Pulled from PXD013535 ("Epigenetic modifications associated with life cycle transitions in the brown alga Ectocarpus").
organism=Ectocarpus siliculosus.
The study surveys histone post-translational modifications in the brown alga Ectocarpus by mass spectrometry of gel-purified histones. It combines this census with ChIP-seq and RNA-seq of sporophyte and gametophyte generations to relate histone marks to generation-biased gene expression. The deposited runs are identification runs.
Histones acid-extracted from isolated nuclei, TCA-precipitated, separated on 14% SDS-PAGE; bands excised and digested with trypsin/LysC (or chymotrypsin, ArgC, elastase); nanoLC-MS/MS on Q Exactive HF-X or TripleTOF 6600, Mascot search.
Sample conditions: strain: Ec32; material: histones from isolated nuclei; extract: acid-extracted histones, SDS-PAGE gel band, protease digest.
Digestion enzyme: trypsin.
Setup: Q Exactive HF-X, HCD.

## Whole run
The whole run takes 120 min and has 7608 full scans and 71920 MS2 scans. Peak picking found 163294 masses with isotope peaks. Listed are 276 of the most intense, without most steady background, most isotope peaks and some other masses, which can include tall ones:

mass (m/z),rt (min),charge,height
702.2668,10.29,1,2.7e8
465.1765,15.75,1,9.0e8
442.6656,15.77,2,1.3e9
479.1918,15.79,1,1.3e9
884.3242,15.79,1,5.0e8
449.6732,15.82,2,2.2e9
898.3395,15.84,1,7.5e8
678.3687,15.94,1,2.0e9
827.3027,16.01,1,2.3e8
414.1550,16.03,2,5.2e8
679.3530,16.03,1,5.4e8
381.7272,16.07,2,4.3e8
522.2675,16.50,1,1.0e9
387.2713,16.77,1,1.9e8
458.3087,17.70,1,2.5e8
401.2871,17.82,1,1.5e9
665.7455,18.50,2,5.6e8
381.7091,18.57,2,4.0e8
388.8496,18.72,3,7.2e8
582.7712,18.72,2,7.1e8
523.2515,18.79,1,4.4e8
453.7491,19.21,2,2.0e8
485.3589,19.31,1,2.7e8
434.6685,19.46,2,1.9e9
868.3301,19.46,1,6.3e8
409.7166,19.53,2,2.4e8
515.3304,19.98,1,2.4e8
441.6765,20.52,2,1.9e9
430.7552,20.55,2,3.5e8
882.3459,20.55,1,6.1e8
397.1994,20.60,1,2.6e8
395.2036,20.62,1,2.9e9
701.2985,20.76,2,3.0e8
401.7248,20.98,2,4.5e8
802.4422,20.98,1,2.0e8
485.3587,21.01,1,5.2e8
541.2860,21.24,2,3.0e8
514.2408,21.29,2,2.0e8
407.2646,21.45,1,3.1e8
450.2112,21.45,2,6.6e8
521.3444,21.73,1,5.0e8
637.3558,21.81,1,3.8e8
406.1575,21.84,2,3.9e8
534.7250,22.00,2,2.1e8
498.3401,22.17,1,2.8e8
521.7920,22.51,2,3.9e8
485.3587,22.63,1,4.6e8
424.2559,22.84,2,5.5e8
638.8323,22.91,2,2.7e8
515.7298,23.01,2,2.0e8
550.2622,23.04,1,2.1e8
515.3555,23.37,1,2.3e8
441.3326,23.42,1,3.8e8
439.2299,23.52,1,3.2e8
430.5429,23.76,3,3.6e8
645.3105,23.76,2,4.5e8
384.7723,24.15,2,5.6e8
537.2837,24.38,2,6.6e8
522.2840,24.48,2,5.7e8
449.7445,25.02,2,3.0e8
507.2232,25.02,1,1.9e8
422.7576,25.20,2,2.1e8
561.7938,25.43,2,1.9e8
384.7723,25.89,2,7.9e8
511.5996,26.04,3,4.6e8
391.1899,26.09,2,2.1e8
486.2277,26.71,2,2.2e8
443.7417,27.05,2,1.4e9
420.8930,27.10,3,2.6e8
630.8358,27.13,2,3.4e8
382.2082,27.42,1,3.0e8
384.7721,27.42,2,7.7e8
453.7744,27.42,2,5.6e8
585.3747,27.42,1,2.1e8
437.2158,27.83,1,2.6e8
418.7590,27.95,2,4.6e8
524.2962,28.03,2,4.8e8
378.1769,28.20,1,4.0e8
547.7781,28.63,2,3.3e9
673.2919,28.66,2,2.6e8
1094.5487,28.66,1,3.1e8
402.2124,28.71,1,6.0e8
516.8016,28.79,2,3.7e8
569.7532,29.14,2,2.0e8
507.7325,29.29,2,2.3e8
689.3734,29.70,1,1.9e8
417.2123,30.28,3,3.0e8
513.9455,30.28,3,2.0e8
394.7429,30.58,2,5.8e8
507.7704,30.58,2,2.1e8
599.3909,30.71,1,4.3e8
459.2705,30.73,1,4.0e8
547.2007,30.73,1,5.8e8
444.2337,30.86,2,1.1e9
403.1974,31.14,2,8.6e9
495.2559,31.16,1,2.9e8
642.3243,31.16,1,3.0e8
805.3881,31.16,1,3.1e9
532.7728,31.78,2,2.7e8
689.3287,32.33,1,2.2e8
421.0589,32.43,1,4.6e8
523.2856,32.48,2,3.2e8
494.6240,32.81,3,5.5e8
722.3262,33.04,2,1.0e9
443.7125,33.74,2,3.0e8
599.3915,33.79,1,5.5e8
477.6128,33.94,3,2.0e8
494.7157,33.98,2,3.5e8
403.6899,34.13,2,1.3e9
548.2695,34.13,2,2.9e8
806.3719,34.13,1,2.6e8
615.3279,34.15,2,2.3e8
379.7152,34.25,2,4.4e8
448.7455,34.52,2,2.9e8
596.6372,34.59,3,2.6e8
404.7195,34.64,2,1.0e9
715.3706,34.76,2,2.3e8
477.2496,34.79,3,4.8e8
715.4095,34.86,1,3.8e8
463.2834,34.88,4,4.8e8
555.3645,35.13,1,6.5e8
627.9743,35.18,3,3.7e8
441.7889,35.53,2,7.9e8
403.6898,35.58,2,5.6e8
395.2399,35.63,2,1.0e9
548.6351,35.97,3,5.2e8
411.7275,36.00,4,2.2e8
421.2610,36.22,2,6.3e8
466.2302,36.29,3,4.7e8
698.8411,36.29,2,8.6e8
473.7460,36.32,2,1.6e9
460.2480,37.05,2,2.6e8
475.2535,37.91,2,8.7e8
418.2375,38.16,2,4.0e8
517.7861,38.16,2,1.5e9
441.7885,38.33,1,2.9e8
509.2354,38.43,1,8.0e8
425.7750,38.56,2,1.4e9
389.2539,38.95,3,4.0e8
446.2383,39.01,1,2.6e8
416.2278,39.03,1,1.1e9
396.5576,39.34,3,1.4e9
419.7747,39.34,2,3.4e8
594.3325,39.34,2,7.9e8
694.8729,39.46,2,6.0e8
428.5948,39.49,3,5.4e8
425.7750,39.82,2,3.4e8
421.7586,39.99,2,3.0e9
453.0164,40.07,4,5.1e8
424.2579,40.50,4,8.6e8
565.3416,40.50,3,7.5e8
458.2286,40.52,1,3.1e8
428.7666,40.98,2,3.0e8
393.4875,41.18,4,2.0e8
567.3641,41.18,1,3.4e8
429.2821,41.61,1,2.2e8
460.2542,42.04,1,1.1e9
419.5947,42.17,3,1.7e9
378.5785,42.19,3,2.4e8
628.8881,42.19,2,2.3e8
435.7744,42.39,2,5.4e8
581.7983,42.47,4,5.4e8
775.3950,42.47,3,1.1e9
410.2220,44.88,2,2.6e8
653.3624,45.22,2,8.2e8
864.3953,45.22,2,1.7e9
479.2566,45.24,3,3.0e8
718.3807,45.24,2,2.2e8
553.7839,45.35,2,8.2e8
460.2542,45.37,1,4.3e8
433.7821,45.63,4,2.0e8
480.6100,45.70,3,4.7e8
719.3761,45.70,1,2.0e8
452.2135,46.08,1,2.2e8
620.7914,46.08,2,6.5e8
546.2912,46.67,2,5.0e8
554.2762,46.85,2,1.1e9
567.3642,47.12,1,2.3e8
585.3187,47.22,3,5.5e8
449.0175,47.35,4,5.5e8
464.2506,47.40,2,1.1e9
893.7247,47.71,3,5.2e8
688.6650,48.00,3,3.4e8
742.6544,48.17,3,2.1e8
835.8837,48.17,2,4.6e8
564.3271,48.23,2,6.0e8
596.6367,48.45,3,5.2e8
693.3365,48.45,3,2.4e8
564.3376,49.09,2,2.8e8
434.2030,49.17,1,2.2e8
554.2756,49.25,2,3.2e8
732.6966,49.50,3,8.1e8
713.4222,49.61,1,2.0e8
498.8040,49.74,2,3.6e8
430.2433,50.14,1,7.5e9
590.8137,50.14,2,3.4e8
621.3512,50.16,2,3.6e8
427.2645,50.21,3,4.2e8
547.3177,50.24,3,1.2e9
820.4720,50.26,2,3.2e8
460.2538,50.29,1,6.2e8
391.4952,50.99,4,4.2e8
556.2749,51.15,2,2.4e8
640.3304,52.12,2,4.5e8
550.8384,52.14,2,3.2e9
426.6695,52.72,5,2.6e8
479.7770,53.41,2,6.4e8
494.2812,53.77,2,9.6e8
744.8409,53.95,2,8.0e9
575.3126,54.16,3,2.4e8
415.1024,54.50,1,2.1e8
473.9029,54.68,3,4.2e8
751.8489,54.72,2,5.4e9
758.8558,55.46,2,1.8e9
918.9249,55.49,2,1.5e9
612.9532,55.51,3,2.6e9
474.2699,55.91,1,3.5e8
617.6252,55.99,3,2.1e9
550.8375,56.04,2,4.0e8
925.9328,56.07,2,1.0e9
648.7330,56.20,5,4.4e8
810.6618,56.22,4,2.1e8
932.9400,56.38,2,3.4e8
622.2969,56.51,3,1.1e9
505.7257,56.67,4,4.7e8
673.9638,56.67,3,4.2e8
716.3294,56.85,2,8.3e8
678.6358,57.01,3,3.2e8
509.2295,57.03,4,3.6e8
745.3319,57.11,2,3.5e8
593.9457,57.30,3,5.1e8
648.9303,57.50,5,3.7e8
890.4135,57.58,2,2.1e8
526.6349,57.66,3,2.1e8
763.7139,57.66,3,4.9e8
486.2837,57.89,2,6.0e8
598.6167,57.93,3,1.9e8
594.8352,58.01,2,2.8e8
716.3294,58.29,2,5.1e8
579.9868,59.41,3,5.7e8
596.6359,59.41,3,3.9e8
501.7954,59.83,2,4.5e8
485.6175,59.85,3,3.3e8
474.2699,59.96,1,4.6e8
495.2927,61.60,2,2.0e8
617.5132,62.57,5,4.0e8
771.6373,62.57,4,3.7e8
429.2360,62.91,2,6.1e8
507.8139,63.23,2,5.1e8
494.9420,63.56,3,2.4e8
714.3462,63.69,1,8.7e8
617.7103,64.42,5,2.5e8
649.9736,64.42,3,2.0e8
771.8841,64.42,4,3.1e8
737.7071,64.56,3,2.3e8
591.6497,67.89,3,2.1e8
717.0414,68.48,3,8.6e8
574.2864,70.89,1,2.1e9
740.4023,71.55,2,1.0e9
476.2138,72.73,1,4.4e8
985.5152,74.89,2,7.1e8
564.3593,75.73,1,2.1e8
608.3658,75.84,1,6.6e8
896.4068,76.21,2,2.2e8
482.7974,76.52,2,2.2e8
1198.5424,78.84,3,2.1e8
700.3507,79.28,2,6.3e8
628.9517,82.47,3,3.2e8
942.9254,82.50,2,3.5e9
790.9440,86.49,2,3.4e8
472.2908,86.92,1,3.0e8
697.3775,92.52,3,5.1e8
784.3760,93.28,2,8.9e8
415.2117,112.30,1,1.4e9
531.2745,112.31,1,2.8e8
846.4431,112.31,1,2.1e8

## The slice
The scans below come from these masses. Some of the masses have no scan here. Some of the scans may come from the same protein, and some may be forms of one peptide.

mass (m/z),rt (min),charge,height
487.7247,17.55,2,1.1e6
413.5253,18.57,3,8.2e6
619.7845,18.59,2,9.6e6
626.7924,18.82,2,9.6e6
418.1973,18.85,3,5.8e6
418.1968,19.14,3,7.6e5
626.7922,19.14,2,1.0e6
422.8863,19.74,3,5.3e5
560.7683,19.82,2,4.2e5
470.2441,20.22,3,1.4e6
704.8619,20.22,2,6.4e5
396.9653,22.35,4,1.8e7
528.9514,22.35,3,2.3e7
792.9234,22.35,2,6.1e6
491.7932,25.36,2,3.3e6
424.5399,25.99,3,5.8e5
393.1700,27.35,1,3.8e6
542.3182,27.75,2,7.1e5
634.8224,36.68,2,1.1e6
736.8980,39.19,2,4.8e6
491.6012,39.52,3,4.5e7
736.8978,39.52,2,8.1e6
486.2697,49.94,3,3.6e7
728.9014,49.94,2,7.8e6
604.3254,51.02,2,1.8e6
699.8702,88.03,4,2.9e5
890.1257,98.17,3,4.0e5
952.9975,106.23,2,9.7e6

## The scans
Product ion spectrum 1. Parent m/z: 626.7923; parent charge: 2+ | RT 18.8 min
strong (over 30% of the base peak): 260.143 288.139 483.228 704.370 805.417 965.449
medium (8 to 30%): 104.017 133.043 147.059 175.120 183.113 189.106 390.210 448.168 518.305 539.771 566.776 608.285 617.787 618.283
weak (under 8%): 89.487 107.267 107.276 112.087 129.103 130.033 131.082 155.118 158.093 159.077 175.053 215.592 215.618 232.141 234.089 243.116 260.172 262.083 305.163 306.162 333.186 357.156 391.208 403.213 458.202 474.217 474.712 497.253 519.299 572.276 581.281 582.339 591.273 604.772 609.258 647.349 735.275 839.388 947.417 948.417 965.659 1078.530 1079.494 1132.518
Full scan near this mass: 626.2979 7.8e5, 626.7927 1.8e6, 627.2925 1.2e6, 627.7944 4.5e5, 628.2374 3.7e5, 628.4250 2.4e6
Putative peptide: C[+71.0371]LC[+57.0215]TGEKGTGR - 90%
Protein: Peptidyl-prolyl cis-trans isomerase (Esi_0014_0052, D8LET8)
Labelled peaks: a2 (260.143); y9 (965.449); y8 (805.417); y9 2+ (483.228); b2 (288.139); y7 (704.370); a1 (147.059); y4 (390.210); b3 (448.168); y5 (518.305); prec-NH3 2+ (618.283); y10 2+ (539.771); y1 (175.120); prec-H2O 2+ (617.787); imm. C(cam) (133.043); y6 (647.349); y10 (1078.530); TG-CO internal (131.082); y9-NH3 (948.417); y8 2+ (403.213); y2 (232.141); TG internal (159.077); y3 (333.186); y9-NH3 2+ (474.712); b6 (735.275); imm. R-NH3 (112.087); y1-NH3 (158.093)

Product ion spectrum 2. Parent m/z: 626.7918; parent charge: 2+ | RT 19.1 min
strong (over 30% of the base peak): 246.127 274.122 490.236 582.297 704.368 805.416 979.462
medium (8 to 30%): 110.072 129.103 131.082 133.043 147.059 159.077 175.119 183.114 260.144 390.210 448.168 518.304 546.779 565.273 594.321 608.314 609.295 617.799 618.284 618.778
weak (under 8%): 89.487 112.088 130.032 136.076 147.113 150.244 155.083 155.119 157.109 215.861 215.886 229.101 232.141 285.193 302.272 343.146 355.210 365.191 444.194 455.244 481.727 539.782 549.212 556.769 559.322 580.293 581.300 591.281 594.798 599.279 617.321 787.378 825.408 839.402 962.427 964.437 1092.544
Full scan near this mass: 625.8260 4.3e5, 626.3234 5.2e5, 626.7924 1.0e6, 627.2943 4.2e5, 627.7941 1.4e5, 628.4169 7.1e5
Same precursor as scan 1 and at about the same time. A modification may sit on another residue here, which would move the fragments between the two sites. Shared peaks include that scan's b3, y1, y2, y4, y5, y7 and y8.
Putative peptide: C[+57.0215]LC[+71.0371]TGEKGTGR - 90%
Protein: Peptidyl-prolyl cis-trans isomerase (Esi_0014_0052, D8LET8)
Labelled peaks: a2 (246.127); y9 (979.462); y8 (805.416); y9 2+ (490.236); y7 (704.368); b2 (274.122); prec-NH3 2+ (618.284); y1 (175.119); y4 (390.210); y5 (518.304); b3 (448.168); a1 (133.043); TG internal (159.077); y10 2+ (546.779); TG-CO internal (131.082); imm. R-NH3 (112.088); y2 (232.141); b4 (549.212); y10 (1092.544); y1-H2O (157.109)

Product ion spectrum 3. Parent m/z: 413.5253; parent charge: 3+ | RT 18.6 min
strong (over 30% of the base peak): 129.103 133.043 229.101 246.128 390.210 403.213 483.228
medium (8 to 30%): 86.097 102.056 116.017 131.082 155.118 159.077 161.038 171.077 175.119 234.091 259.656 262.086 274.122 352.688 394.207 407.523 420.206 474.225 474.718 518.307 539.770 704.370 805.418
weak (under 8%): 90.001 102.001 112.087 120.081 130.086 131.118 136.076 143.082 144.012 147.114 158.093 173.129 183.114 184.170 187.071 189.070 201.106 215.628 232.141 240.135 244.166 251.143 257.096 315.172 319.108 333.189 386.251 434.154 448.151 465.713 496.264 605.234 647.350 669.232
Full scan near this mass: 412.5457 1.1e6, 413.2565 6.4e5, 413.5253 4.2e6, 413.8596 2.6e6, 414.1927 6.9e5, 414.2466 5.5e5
Compared with scan 2, the neutral mass is about 14.01 Da lighter. Recurring here: scan 2's b2, y1, y2, y4, y5, y7 and y8. Shifted by that mass, divided by the ion's charge: that scan's b3 to 434.154, y9 2+ to 483.228, y10 2+ to 539.770.
Putative peptide: C[+57.0215]LC[+57.0215]TGEKGTGR - 99%
Protein: Peptidyl-prolyl cis-trans isomerase (Esi_0014_0052, D8LET8)
Labelled peaks: a2 (246.128); y9 2+ (483.228); y4 (390.210); a1 (133.043); y8 2+ (403.213); y7 (704.370); y5 (518.307); y10 2+ (539.770); y7 2+ (352.688); y9-NH3 2+ (474.718); imm. L/I (86.097); y1 (175.119); TG-CO internal (131.082); y8 (805.418); b2 (274.122); y9-H2O 2+ (474.225); C[+57.0215]T-CO internal (234.091); TG internal (159.077); y8-H2O 2+ (394.207); C[+57.0215]T internal (262.086); y5 2+ (259.656); prec-H2O 3+ (407.523); imm. E (102.056); y3 (333.189); y2 (232.141); y6 (647.350); C[+57.0215]TGE internal (448.151); y1-NH3 (158.093); imm. R-NH3 (112.087); y5-NH3 2+ (251.143); C[+57.0215]TG internal (319.108); GE internal (187.071); b3 (434.154)

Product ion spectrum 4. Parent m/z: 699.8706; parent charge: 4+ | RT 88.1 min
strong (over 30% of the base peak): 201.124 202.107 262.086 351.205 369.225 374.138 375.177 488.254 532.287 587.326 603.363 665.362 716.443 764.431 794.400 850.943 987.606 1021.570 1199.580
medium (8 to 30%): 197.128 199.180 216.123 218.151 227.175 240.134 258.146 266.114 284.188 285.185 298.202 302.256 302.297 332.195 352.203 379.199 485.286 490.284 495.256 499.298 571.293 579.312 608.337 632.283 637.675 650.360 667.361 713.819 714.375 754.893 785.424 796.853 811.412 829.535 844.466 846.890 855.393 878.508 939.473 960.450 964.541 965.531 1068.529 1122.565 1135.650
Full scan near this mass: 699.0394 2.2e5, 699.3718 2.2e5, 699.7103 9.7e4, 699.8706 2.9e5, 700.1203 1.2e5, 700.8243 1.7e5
Putative peptide: KHVTYGVTDDM[+15.9949]YPSVVSALLITLEK at M+1 - 90%
Protein: Globin domain-containing protein (Esi_0341_0029, D7FYD1)
Labelled peaks: y6 (716.443); y9 (987.606); y5 (603.363); b12 2+ (713.819); b11 2+ (632.283); b14-H2O 2+ (796.853); y4 (490.284); b7 (785.424); y7 (829.535); b15 2+ (855.393); b15-NH3 2+ (846.890); y2-H2O (258.146)

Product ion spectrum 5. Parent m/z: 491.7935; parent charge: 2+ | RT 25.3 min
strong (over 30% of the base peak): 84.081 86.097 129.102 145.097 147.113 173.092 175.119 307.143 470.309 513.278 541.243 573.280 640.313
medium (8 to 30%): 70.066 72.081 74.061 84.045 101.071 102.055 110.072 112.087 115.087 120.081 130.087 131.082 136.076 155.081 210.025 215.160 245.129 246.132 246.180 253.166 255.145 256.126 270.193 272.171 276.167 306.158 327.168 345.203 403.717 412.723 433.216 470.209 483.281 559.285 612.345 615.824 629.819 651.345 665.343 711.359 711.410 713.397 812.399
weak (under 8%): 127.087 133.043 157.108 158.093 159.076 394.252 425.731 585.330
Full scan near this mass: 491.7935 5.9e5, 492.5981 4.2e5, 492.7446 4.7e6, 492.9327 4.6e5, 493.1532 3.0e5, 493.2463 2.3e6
Putative peptide: LRQDVVPR - 99%
Protein: Peptidyl-prolyl cis-trans isomerase (Esi_0014_0052, D8LET8)
Labelled peaks: imm. L/I (86.097); y1 (175.119); b4 (513.278); y4 (470.309); y2-NH3 (255.145); imm. P (70.066); imm. V (72.081); b2-NH3 (253.166); y2 (272.171); y6 (713.397); b6 (711.410); imm. R-NH3 (112.087); imm. Q (101.071); b5 (612.345); prec-NH3 2+ (483.281); imm. Q-NH3 (84.045); b2 (270.193); y5 (585.330); y1-NH3 (158.093); y1-H2O (157.108)

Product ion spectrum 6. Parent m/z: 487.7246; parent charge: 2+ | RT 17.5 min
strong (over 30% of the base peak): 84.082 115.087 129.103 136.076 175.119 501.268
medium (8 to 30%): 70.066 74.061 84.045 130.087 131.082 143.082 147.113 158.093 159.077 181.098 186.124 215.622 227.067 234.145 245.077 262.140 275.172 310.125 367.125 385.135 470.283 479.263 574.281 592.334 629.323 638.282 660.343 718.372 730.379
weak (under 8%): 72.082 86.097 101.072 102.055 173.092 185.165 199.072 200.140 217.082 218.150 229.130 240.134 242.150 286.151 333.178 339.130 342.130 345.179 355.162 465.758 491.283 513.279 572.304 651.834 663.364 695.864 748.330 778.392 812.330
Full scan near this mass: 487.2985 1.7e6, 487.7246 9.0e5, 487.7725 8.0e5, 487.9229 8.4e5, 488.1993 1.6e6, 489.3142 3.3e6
Putative peptide: EDTGAPAGEK - 99%
Protein: Globin domain-containing protein (Esi_0341_0029, D7FYD1)
Labelled peaks: y1-H2O (129.103); imm. K-NH3 (84.082); y5 (501.268); y1 (147.113); y7 (629.323); y1-NH3 (130.087); imm. T (74.061); b4-H2O (385.135); imm. E-H2O (84.045); imm. P (70.066); b2-H2O (227.067); y8 (730.379); b2 (245.077); a1 (102.055); y3 (333.178); a2 (217.082); y6 (572.304)
Further peaks fit a co-eluting peptide: AAGKEVQDATKESK, 3+, precursor 487.92. Ions: b2 (143.082); y2 (234.145); y4 (491.283); y5 (592.334); y6 (663.364); y7 (778.392)

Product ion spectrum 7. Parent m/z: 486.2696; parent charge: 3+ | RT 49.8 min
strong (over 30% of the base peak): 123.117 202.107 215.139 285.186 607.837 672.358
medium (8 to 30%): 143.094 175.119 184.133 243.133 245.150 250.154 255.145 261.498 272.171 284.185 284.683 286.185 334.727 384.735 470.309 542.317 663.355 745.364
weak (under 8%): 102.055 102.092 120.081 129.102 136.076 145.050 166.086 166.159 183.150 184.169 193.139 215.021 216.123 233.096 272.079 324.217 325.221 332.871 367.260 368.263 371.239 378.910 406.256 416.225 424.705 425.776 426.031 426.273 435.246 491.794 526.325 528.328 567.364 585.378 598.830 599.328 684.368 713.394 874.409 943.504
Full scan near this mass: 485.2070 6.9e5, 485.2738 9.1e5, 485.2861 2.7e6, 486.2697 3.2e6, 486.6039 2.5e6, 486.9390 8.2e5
Compared with scan 5, this peptide measures about 474.21 Da heavier. The peaks in common include that scan's y1, y2, y4 and y6.
Putative peptide: IEMTLRQDVVPR - 99%
Protein: Peptidyl-prolyl cis-trans isomerase (Esi_0014_0052, D8LET8)
Labelled peaks: y10 2+ (607.837); y11 2+ (672.358); a2 (215.139); b2 (243.133); y9 2+ (542.317); y4 (470.309); y2-NH3 (255.145); y2 (272.171); y11-H2O 2+ (663.355); y1 (175.119); y8 2+ (491.794); y10-NH3 2+ (599.328); y6 (713.394); imm. E (102.055); y10-H2O 2+ (598.830); y3 (371.239); MT internal (233.096)

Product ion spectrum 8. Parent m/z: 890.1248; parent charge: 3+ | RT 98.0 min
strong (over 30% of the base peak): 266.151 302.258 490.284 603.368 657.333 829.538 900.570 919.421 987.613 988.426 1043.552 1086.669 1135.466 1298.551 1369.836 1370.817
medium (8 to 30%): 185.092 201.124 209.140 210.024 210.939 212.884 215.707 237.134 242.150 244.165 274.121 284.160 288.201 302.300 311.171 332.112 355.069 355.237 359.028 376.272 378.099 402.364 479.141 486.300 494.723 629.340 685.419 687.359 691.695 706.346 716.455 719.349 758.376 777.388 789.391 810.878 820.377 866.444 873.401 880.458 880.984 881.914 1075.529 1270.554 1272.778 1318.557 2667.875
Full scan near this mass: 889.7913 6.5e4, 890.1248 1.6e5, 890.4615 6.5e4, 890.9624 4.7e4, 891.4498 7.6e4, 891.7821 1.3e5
Putative peptide: HVTYGVTDDM[+15.9949]YPSVVSALLITLEK at M+1 - 99%
Protein: Globin domain-containing protein (Esi_0341_0029, D7FYD1)
Labelled peaks: y9 (987.613); b10 (1135.466); y13 (1369.836); b11 (1298.551); b6 (657.333); y10 (1086.669); y5 (603.368); b9 (988.426); y4 (490.284); y8 (900.570); PSV-H2O internal (266.151); y7 (829.538); b7 (758.376); PSV internal (284.160); PS internal (185.092); b8 (873.401); b2 (237.134); a2 (209.140); y6 (716.455); y12 (1272.778); y13 2+ (685.419); VT internal (201.124); b9 2+ (494.723); TDDM[+15.9949] internal (479.141); a6 (629.340)

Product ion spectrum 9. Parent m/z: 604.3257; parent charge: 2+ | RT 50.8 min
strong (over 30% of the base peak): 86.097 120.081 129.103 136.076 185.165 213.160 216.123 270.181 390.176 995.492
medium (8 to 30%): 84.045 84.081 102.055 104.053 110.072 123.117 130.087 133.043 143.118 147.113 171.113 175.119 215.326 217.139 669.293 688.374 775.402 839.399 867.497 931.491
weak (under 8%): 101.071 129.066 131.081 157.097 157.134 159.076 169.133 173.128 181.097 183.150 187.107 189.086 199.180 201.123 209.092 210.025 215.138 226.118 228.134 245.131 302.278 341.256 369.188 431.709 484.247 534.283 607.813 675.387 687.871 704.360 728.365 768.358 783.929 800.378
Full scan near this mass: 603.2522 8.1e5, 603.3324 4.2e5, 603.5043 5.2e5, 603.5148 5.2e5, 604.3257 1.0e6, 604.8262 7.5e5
Putative peptide: VIGVAVM[+15.9949]M[+15.9949]LDK - 99%
Protein: Globin domain-containing protein (Esi_0341_0029, D7FYD1)
Labelled peaks: a2 (185.165); imm. L/I (86.097); y1-H2O (129.103); b2 (213.160); b3 (270.181); y9 (995.492); y9-CH4SO (931.491); imm. K-NH3 (84.081); y7-CH4SO (775.402); y7 (839.399); y1 (147.113); y1-NH3 (130.087); y5 (669.293); imm. M (104.053); y6 (768.358); GVA internal (228.134); y6-CH4SO (704.360)

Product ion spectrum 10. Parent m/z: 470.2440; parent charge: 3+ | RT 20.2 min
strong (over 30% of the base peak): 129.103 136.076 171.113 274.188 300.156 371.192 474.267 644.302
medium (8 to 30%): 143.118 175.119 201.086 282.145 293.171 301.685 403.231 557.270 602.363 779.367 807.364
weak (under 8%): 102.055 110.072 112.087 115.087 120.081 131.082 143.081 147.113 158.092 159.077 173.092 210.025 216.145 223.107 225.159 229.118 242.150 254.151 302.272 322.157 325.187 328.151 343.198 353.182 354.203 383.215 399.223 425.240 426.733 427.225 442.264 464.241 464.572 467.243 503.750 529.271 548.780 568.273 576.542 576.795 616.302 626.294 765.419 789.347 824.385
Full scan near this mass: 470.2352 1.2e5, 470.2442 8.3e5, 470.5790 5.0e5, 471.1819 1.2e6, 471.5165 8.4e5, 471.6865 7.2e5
Putative peptide: AAREESYKAEVR - 99%
Protein: Globin domain-containing protein (Esi_0341_0029, D7FYD1)
Labelled peaks: y4 (474.267); AEV internal (300.156); imm. Y (136.076); y2 (274.188); b6 (644.302); b7 (807.364); a7 (779.367); y5 (602.363); y1 (175.119); AE internal (201.086); y3 (403.231); AEV-H2O internal (282.145); b5 (557.270); y5-NH3 2+ (293.171); y5 2+ (301.685); prec-NH3 3+ (464.572); b6-H2O (626.294); b9 2+ (503.750); b10 2+ (568.273); a6 (616.302); a2 (115.087); b2 (143.081); prec-H2O 3+ (464.241); b7-H2O (789.347); a5 (529.271); imm. R-NH3 (112.087); imm. E (102.055); y6 (765.419); y6 2+ (383.215); y7 2+ (426.733); EV internal (229.118); AE-CO internal (173.092); y1-NH3 (158.092)

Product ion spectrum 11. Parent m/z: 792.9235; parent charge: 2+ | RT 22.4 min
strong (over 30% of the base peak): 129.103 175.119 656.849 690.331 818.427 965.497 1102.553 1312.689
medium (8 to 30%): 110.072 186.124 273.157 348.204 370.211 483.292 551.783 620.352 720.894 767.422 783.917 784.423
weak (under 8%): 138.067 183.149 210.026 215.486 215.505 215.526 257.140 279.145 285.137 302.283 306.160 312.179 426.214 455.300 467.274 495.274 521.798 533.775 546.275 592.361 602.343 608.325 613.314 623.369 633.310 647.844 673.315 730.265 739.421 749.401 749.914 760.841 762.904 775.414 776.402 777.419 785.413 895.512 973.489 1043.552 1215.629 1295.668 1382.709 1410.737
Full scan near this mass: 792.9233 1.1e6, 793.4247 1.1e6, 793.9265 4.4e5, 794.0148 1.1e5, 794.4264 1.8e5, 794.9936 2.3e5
Putative peptide: SGKPLHFKGSSFHR - 99%
Protein: Peptidyl-prolyl cis-trans isomerase (Esi_0014_0052, D8LET8)
Labelled peaks: y11 2+ (656.849); y8 (965.497); y9 (1102.553); y1 (175.119); y6 (690.331); y11 (1312.689); y7 (818.427); b6 (620.352); y9 2+ (551.783); b5 (483.292); prec-NH3 2+ (784.423); y12 2+ (720.894); GK internal (186.124); b7 (767.422); imm. H (110.072); PLH internal (348.204); prec-H2O 2+ (783.917); b4 (370.211); b3 (273.157); b13 (1410.737); b8 (895.512); a6 (592.361); y11-H2O 2+ (647.844); PLHFK internal (623.369); y10 (1215.629); y2 (312.179); PLHF internal (495.274); HF internal (285.137); a7 (739.421); a5 (455.300); y5 (633.310); y10 2+ (608.325); y13 2+ (749.401); b6-H2O (602.343); y11-NH3 (1295.668); y4 (546.275); HF-CO internal (257.140); y6-NH3 (673.315)

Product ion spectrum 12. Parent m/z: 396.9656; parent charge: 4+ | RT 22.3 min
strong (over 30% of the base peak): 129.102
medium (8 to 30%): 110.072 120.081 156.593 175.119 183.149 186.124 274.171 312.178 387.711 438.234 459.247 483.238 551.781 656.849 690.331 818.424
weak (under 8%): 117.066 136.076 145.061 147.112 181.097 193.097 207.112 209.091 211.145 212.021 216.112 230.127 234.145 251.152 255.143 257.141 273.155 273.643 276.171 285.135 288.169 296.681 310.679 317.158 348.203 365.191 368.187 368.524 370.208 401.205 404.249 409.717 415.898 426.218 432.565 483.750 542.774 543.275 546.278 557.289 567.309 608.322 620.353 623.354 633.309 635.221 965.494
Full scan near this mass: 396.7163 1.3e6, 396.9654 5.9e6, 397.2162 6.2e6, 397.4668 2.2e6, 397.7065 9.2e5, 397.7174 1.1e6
Same neutral mass as scan 11, at another charge and at about the same time. Recurring here: scan 11's y4, y5, y6, y7, y8, y9 2+, y10 2+ and y11 2+.
Putative peptide: SGKPLHFKGSSFHR - 99%
Protein: Peptidyl-prolyl cis-trans isomerase (Esi_0014_0052, D8LET8)
Labelled peaks: y6 (690.331); y9 2+ (551.781); y2 (312.178); imm. F (120.081); imm. H (110.072); y1 (175.119); GK internal (186.124); y11 3+ (438.234); PL-CO internal (183.149); y11 2+ (656.849); y7 (818.424); y3 (459.247); y2 2+ (156.593); y8 (965.494); PLH internal (348.203); HF internal (285.135); y4 (546.278); y10 2+ (608.322); y7 2+ (409.717); b6 2+ (310.679); b2 (145.061); y9 3+ isotope (368.524); a2 (117.066); b6 (620.353); PL internal (211.145); LH internal (251.152); y9 3+ (368.187); HF-CO internal (257.141); y5 (633.309); FK internal (276.171); y9-H2O 2+ isotope (543.275); b4 (370.208); y5 2+ (317.158); y9-H2O 2+ (542.774); y3 2+ (230.127); y7-NH3 2+ (401.205); b3 (273.155); y4 2+ (273.643); b3-H2O (255.143)

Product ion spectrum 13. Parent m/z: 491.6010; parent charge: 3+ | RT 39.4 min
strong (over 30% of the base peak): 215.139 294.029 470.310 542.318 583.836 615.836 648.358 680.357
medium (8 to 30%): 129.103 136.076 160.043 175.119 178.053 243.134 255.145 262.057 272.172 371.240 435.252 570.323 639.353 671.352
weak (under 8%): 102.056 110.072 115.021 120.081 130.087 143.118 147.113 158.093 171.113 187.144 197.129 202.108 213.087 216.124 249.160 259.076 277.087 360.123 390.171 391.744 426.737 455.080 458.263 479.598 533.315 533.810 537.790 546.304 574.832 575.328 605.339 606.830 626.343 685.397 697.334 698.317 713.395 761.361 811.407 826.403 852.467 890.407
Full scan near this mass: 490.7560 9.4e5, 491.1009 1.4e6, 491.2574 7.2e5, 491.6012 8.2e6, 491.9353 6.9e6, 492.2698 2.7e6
Relative to scan 7, the neutral mass is about 15.99 Da heavier. The peaks in common include scan 7's b2, y1, y2, y3, y4, y6 and y9 2+. Moved by the same mass, divided by the ion's charge: scan 7's y10 2+ to 615.836, y11 2+ to 680.357.
Putative peptide: IEM[+15.9949]TLRQDVVPR - 99%
Protein: Peptidyl-prolyl cis-trans isomerase (Esi_0014_0052, D8LET8)
Labelled peaks: y11-CH4SO 2+ (648.358); y10-CH4SO 2+ (583.836); y11 2+ (680.357); y10 2+ (615.836); a2 (215.139); y9 2+ (542.318); y4 (470.310); b2 (243.134); y2 (272.172); y2-NH3 (255.145); y1 (175.119); y7 2+ (435.252); y3 (371.240); y11-H2O 2+ (671.352); y6 (713.395); y9-NH3 2+ (533.810); imm. E (102.056); y10-H2O 2+ (606.830); y9-H2O 2+ (533.315); EM[+15.9949]-H2O internal (259.076); VP internal (197.129); b3 (390.171); y7-NH3 (852.467); EM[+15.9949] internal (277.087); y1-NH3 (158.093); y7-NH3 2+ (426.737)

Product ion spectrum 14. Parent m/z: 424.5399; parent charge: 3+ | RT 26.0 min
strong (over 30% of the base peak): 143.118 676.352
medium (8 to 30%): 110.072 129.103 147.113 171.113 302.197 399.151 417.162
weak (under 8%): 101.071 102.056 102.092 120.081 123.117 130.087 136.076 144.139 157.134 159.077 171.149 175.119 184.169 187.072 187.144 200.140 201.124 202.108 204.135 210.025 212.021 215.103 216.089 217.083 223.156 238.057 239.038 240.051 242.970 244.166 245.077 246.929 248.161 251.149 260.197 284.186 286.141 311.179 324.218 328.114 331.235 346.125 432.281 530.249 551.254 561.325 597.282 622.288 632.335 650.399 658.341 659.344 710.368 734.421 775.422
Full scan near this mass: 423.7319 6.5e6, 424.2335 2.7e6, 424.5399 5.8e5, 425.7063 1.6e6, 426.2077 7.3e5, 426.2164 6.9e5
Putative peptide: GLGEEC[+57.0215]HQLTK - 30%; else another sequence or form - 70%
Protein: Globin domain-containing protein (Esi_0341_0029, D7FYD1), if the peptide is right
Labelled peaks: a2 (143.118); b2 (171.113); y1-H2O (129.103); y1 (147.113); imm. H (110.072); y1-NH3 (130.087); y9 2+ (551.254); a3 (200.140); imm. Q (101.071); imm. E (102.056); y2 (248.161)
Further peaks fit a co-eluting peptide: AVDETAIK, 2+, precursor 423.73. Ions: y2 (260.197); b3 (286.141); y3 (331.235); y4 (432.281); y5 (561.325); y6 (676.352); y7 (775.422)

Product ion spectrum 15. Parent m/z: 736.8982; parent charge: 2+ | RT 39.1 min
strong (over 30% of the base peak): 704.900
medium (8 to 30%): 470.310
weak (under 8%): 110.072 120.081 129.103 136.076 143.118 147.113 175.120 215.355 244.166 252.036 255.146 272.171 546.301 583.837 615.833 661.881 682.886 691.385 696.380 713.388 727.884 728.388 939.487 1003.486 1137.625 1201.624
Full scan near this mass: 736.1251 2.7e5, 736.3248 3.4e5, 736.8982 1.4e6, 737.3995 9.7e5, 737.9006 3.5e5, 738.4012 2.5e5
The same neutral mass as scan 13, at another charge and at about the same time. Shared peaks include scan 13's y1, y2, y4, y6 and y10 2+.
Putative peptide: IEM[+15.9949]TLRQDVVPR - 90%
Protein: Peptidyl-prolyl cis-trans isomerase (Esi_0014_0052, D8LET8)
Labelled peaks: prec-CH4SO 2+ (704.900); y4 (470.310); b8 (1003.486); y2-NH3 (255.146); b8-CH4SO (939.487); y2 (272.171); y1 (175.120); y10-CH4SO 2+ (583.837); b10 (1201.624); prec-NH3 2+ (728.388); b10-CH4SO (1137.625); y10 2+ (615.833); prec-H2O 2+ (727.884); y6 (713.388)

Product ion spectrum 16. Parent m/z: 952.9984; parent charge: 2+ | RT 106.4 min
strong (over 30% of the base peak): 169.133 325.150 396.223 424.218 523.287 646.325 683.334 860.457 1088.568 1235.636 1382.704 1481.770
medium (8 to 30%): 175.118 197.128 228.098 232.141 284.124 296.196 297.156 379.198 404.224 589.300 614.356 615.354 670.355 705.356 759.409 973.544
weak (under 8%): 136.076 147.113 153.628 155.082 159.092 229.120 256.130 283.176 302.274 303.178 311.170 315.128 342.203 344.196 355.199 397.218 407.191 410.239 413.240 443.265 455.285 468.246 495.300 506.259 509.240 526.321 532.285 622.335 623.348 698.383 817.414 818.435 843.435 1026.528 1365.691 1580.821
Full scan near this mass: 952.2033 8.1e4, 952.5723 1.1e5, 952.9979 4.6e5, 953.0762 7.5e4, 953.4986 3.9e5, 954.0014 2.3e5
Putative peptide: [+42.0106]-ANPVVFFDITIGGQTAGR - 99%
Protein: Peptidyl-prolyl cis-trans isomerase (Esi_0014_0052, D8LET8)
Labelled peaks: b4 (424.218); y13 (1382.704); b5 (523.287); y7 (646.325); a4 (396.223); b3 (325.150); y12 (1235.636); y9 (860.457); PV-CO internal (169.133); y11 (1088.568); y14 (1481.770); y6 (589.300); y10 (973.544); y8 (759.409); PV internal (197.128); PVV internal (296.196); b6 (670.355); b2 (228.098); a3 (297.156); y2 (232.141); PVVFFD internal (705.356); y1 (175.118); y4 (404.224); PVVF internal (443.265); b4-NH3 (407.191); NPV internal (311.170); y3 (303.178); b5-NH3 (506.259); NPVV internal (410.239); VFFD internal (509.240); y5 (532.285); y9-NH3 (843.435)

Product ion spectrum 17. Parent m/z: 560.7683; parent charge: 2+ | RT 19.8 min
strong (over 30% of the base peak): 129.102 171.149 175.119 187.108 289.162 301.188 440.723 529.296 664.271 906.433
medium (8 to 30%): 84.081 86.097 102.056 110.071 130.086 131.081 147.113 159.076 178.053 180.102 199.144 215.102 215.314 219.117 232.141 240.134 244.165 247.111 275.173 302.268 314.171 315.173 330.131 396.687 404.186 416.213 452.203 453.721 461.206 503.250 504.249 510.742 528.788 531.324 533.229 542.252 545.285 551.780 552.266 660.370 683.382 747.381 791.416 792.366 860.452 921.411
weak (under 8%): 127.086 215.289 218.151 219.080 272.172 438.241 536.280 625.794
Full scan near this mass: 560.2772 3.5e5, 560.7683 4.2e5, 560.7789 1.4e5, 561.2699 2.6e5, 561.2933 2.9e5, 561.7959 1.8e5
Putative peptide: DVDMEKQGAK - 99%
Protein: Globin domain-containing protein (Esi_0341_0029, D7FYD1)
Labelled peaks: a2 (187.108); y1-H2O (129.102); y8 (906.433); y1 (147.113); b2 (215.102); y8 2+ (453.721); y1-NH3 (130.086); y6 (660.370); y7 (791.416); b3 (330.131); imm. K-NH3 (84.081); prec-NH3 2+ (552.266); y5 (531.324); b8 2+ (452.203); y3 (275.173); imm. E (102.056); y9 2+ (503.250); y2 (218.151)

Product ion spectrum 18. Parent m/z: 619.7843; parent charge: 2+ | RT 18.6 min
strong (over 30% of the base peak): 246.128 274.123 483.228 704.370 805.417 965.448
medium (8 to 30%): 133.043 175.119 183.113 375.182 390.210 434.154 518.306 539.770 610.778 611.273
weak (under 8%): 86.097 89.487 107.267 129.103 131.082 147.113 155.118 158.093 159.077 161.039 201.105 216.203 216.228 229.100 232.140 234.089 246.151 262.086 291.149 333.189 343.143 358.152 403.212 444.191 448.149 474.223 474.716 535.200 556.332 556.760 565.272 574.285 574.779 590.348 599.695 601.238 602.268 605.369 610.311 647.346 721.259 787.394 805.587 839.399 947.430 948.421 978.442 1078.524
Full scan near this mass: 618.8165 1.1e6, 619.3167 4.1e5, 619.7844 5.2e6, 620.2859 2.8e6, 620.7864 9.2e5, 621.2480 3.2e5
Same neutral mass as scan 3, in a different charge state and at about the same time. Recurring here: that scan's y4, y5, y6, y7, y8, y8 2+, y9 2+ and y10 2+.
Putative peptide: C[+57.0215]LC[+57.0215]TGEKGTGR - 99%
Protein: Peptidyl-prolyl cis-trans isomerase (Esi_0014_0052, D8LET8)
Labelled peaks: a2 (246.128); y9 (965.448); y8 (805.417); b2 (274.123); y9 2+ (483.228); y7 (704.370); a1 (133.043); prec-NH3 2+ (611.273); y4 (390.210); b3 (434.154); prec-H2O 2+ (610.778); y5 (518.306); y10 2+ (539.770); y1 (175.119); y6 (647.346); y9-NH3 (948.421); TG internal (159.077); y2 (232.140); y8 2+ (403.212); y9-NH3 2+ (474.716); y9-H2O 2+ (474.223); y10 (1078.524); y1-NH3 (158.093); TG-CO internal (131.082); b6 (721.259); y9-H2O (947.430); imm. L/I (86.097); b4 (535.200); C[+57.0215]T-CO internal (234.089); y3 (333.189); C[+57.0215]TGE internal (448.149); C[+57.0215]T internal (262.086)

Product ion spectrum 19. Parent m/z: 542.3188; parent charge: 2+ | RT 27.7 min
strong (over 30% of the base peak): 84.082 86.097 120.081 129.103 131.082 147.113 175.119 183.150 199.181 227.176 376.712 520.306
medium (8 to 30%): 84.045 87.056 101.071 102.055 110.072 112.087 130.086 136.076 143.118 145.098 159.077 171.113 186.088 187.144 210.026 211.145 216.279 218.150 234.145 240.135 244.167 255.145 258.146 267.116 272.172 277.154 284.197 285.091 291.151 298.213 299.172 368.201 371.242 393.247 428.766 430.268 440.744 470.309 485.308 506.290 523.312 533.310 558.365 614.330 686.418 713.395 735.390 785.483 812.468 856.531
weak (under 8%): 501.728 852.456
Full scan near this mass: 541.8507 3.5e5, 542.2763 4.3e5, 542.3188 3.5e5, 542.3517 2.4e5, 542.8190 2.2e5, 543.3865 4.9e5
Against scan 5, the neutral mass is about 101.05 Da heavier. Recurring here: that scan's y1, y2 and y4. Moved by the same mass: that scan's b2 to 371.242 (b3 here), b4 to 614.330 (b5 here), b5 to 713.395 (b6 here), b6 to 812.468 (b7 here).
Putative peptide: TLRQDVVPR - 98%
Protein: Peptidyl-prolyl cis-trans isomerase (Esi_0014_0052, D8LET8)
Labelled peaks: imm. L/I (86.097); y1 (175.119); y4 (470.309); y2-NH3 (255.145); b5 (614.330); a2 (187.144); y2 (272.172); imm. Q (101.071); imm. R-NH3 (112.087); b7 (812.468); prec-H2O 2+ (533.310); b6 (713.395); imm. Q-NH3 (84.045); b3 (371.242)

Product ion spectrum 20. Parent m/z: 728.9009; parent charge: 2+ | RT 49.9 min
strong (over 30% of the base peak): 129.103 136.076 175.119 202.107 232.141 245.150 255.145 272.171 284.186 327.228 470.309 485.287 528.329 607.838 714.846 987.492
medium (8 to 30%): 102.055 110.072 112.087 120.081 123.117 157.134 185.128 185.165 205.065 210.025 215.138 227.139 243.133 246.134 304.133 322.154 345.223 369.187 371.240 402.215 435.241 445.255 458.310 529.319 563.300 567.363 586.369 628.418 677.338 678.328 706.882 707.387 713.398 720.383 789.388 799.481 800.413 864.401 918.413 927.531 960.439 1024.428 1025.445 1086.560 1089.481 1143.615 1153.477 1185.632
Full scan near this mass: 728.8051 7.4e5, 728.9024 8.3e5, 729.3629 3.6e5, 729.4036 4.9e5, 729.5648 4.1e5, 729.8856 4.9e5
The same neutral mass as scan 7, at another charge and at about the same time. The peaks in common include that scan's b2, y1, y2, y3, y4, y6 and y10 2+.
Putative peptide: IEMTLRQDVVPR - 99%
Protein: Peptidyl-prolyl cis-trans isomerase (Esi_0014_0052, D8LET8)
Labelled peaks: y4 (470.309); b8 (987.492); y1 (175.119); y10 2+ (607.838); y2-NH3 (255.145); y2 (272.171); b10 (1185.632); b2 (243.133); a2 (215.138); prec-NH3 2+ (720.383); y6 (713.398); y3 (371.240); b9 (1086.560); imm. E (102.055); imm. R-NH3 (112.087)

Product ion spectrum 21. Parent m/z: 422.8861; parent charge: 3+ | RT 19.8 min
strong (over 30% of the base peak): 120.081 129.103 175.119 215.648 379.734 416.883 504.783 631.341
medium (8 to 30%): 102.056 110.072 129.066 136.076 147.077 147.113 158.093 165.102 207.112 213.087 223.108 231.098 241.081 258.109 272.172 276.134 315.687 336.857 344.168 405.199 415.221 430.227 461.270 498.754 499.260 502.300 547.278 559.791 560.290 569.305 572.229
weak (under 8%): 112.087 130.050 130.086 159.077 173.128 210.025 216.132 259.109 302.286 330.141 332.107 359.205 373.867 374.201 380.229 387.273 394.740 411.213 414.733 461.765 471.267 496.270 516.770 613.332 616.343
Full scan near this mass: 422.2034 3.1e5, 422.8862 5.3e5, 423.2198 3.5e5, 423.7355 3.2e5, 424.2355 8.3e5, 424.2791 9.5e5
Putative peptide: EESYKAEVRR - 98%
Protein: Globin domain-containing protein (Esi_0341_0029, D7FYD1)
Labelled peaks: y1 (175.119); y8 2+ (504.783); prec-H2O 3+ (416.883); y3 2+ (215.648); y6 2+ (379.734); imm. Y (136.076); y7 2+ (461.270); y5 2+ (315.687); a1 (102.056); a2 (231.098); y8 3+ (336.857); y9 2+ (569.305); y1-NH3 (158.093); b2-H2O (241.081); imm. R-NH3 (112.087); y8-NH3 2+ (496.270)

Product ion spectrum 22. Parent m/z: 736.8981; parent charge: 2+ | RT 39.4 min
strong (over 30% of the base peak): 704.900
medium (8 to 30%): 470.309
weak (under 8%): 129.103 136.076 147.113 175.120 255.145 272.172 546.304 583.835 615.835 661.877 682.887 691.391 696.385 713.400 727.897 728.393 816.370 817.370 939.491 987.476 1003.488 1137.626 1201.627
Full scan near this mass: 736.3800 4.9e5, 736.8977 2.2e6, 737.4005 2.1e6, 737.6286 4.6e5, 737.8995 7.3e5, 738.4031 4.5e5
Same precursor as scan 15 and at about the same time. Recurring here: scan 15's b8, b10, y1, y2, y4, y6 and y10 2+.
Putative peptide: IEM[+15.9949]TLRQDVVPR - 90%
Protein: Peptidyl-prolyl cis-trans isomerase (Esi_0014_0052, D8LET8)
Labelled peaks: prec-CH4SO 2+ (704.900); y4 (470.309); y2-NH3 (255.145); b8-CH4SO (939.491); b8 (1003.488); y10-CH4SO 2+ (583.835); y2 (272.172); y1 (175.120); b10-CH4SO (1137.626); b10 (1201.627); y10 2+ (615.835); prec-NH3 2+ (728.393); prec-H2O 2+ (727.897); y6 (713.400)

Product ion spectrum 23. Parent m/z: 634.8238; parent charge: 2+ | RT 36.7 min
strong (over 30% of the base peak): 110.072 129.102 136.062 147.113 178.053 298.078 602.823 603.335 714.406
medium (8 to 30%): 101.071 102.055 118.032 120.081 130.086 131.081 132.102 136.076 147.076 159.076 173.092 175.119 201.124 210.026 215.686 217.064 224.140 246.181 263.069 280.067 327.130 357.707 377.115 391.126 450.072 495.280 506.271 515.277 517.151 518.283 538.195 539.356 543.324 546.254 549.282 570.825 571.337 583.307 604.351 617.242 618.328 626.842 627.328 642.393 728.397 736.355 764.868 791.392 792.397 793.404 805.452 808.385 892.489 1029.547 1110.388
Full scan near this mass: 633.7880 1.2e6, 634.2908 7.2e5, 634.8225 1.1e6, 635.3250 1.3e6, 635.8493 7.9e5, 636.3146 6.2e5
Putative peptide: M[+15.9949]DQFKPM[+15.9949]LVK - 90%
Protein: Globin domain-containing protein (Esi_0341_0029, D7FYD1)
Labelled peaks: y1-H2O (129.102); prec-CH4SO 2+ (602.823); y1 (147.113); y1-NH3 (130.086); b2 (263.069); b3 (391.126); imm. Q (101.071); imm. F (120.081); y5-CH4SO (539.356); y2 (246.181); b3-CH4SO (327.130); y8-NH3 2+ (495.280); b4 (538.195)

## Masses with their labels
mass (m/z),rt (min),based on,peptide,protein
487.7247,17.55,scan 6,EDTGAPAGEK,Globin domain-containing protein (D7FYD1)
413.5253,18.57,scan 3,C[+57.0215]LC[+57.0215]TGEKGTGR,Peptidyl-prolyl cis-trans isomerase (D8LET8)
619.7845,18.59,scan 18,C[+57.0215]LC[+57.0215]TGEKGTGR,Peptidyl-prolyl cis-trans isomerase (D8LET8)
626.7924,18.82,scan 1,C[+71.0371]LC[+57.0215]TGEKGTGR,Peptidyl-prolyl cis-trans isomerase (D8LET8)
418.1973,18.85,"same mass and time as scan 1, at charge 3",C[+71.0371]LC[+57.0215]TGEKGTGR,Peptidyl-prolyl cis-trans isomerase (D8LET8)
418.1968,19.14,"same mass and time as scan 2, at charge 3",C[+57.0215]LC[+71.0371]TGEKGTGR,Peptidyl-prolyl cis-trans isomerase (D8LET8)
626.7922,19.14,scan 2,C[+57.0215]LC[+71.0371]TGEKGTGR,Peptidyl-prolyl cis-trans isomerase (D8LET8)
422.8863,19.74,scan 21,EESYKAEVRR,Globin domain-containing protein (D7FYD1)
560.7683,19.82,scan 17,DVDMEKQGAK,Globin domain-containing protein (D7FYD1)
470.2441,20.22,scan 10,AAREESYKAEVR,Globin domain-containing protein (D7FYD1)
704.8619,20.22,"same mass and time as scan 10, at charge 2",AAREESYKAEVR,Globin domain-containing protein (D7FYD1)
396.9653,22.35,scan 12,SGKPLHFKGSSFHR,Peptidyl-prolyl cis-trans isomerase (D8LET8)
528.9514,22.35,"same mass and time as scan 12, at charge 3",SGKPLHFKGSSFHR,Peptidyl-prolyl cis-trans isomerase (D8LET8)
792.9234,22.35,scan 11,SGKPLHFKGSSFHR,Peptidyl-prolyl cis-trans isomerase (D8LET8)
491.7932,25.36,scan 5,LRQDVVPR,Peptidyl-prolyl cis-trans isomerase (D8LET8)
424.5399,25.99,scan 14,GLGEEC[+57.0215]HQLTK (only a guess),"Globin domain-containing protein (D7FYD1), if the peptide is right"
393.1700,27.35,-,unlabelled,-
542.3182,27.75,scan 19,TLRQDVVPR,Peptidyl-prolyl cis-trans isomerase (D8LET8)
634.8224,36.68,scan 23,M[+15.9949]DQFKPM[+15.9949]LVK,Globin domain-containing protein (D7FYD1)
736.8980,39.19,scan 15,IEM[+15.9949]TLRQDVVPR,Peptidyl-prolyl cis-trans isomerase (D8LET8)
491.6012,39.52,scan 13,IEM[+15.9949]TLRQDVVPR,Peptidyl-prolyl cis-trans isomerase (D8LET8)
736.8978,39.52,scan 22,IEM[+15.9949]TLRQDVVPR,Peptidyl-prolyl cis-trans isomerase (D8LET8)
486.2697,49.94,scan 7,IEMTLRQDVVPR,Peptidyl-prolyl cis-trans isomerase (D8LET8)
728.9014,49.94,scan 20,IEMTLRQDVVPR,Peptidyl-prolyl cis-trans isomerase (D8LET8)
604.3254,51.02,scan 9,VIGVAVM[+15.9949]M[+15.9949]LDK,Globin domain-containing protein (D7FYD1)
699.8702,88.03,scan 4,KHVTYGVTDDM[+15.9949]YPSVVSALLITLEK at M+1,Globin domain-containing protein (D7FYD1)
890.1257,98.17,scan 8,HVTYGVTDDM[+15.9949]YPSVVSALLITLEK at M+1,Globin domain-containing protein (D7FYD1)
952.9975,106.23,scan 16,[+42.0106]-ANPVVFFDITIGGQTAGR,Peptidyl-prolyl cis-trans isomerase (D8LET8)

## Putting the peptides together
- Scans 1, 2, 3, 5, 7, 11, 12, 13, 15, 16, 18, 19, 20 and 22: 6 peptides of Peptidyl-prolyl cis-trans isomerase (Esi_0014_0052, D8LET8). These scans cover residues 2-31 and 38-62 of its 172 residues.
- Scans 4, 6, 8, 9, 10, 17, 21 and 23: 8 peptides of Globin domain-containing protein (Esi_0341_0029, D7FYD1). These scans cover residues 6-18, 51-60, 64-84, 88-112 and 143-152 of its 180 residues. Scan 14 may belong here too.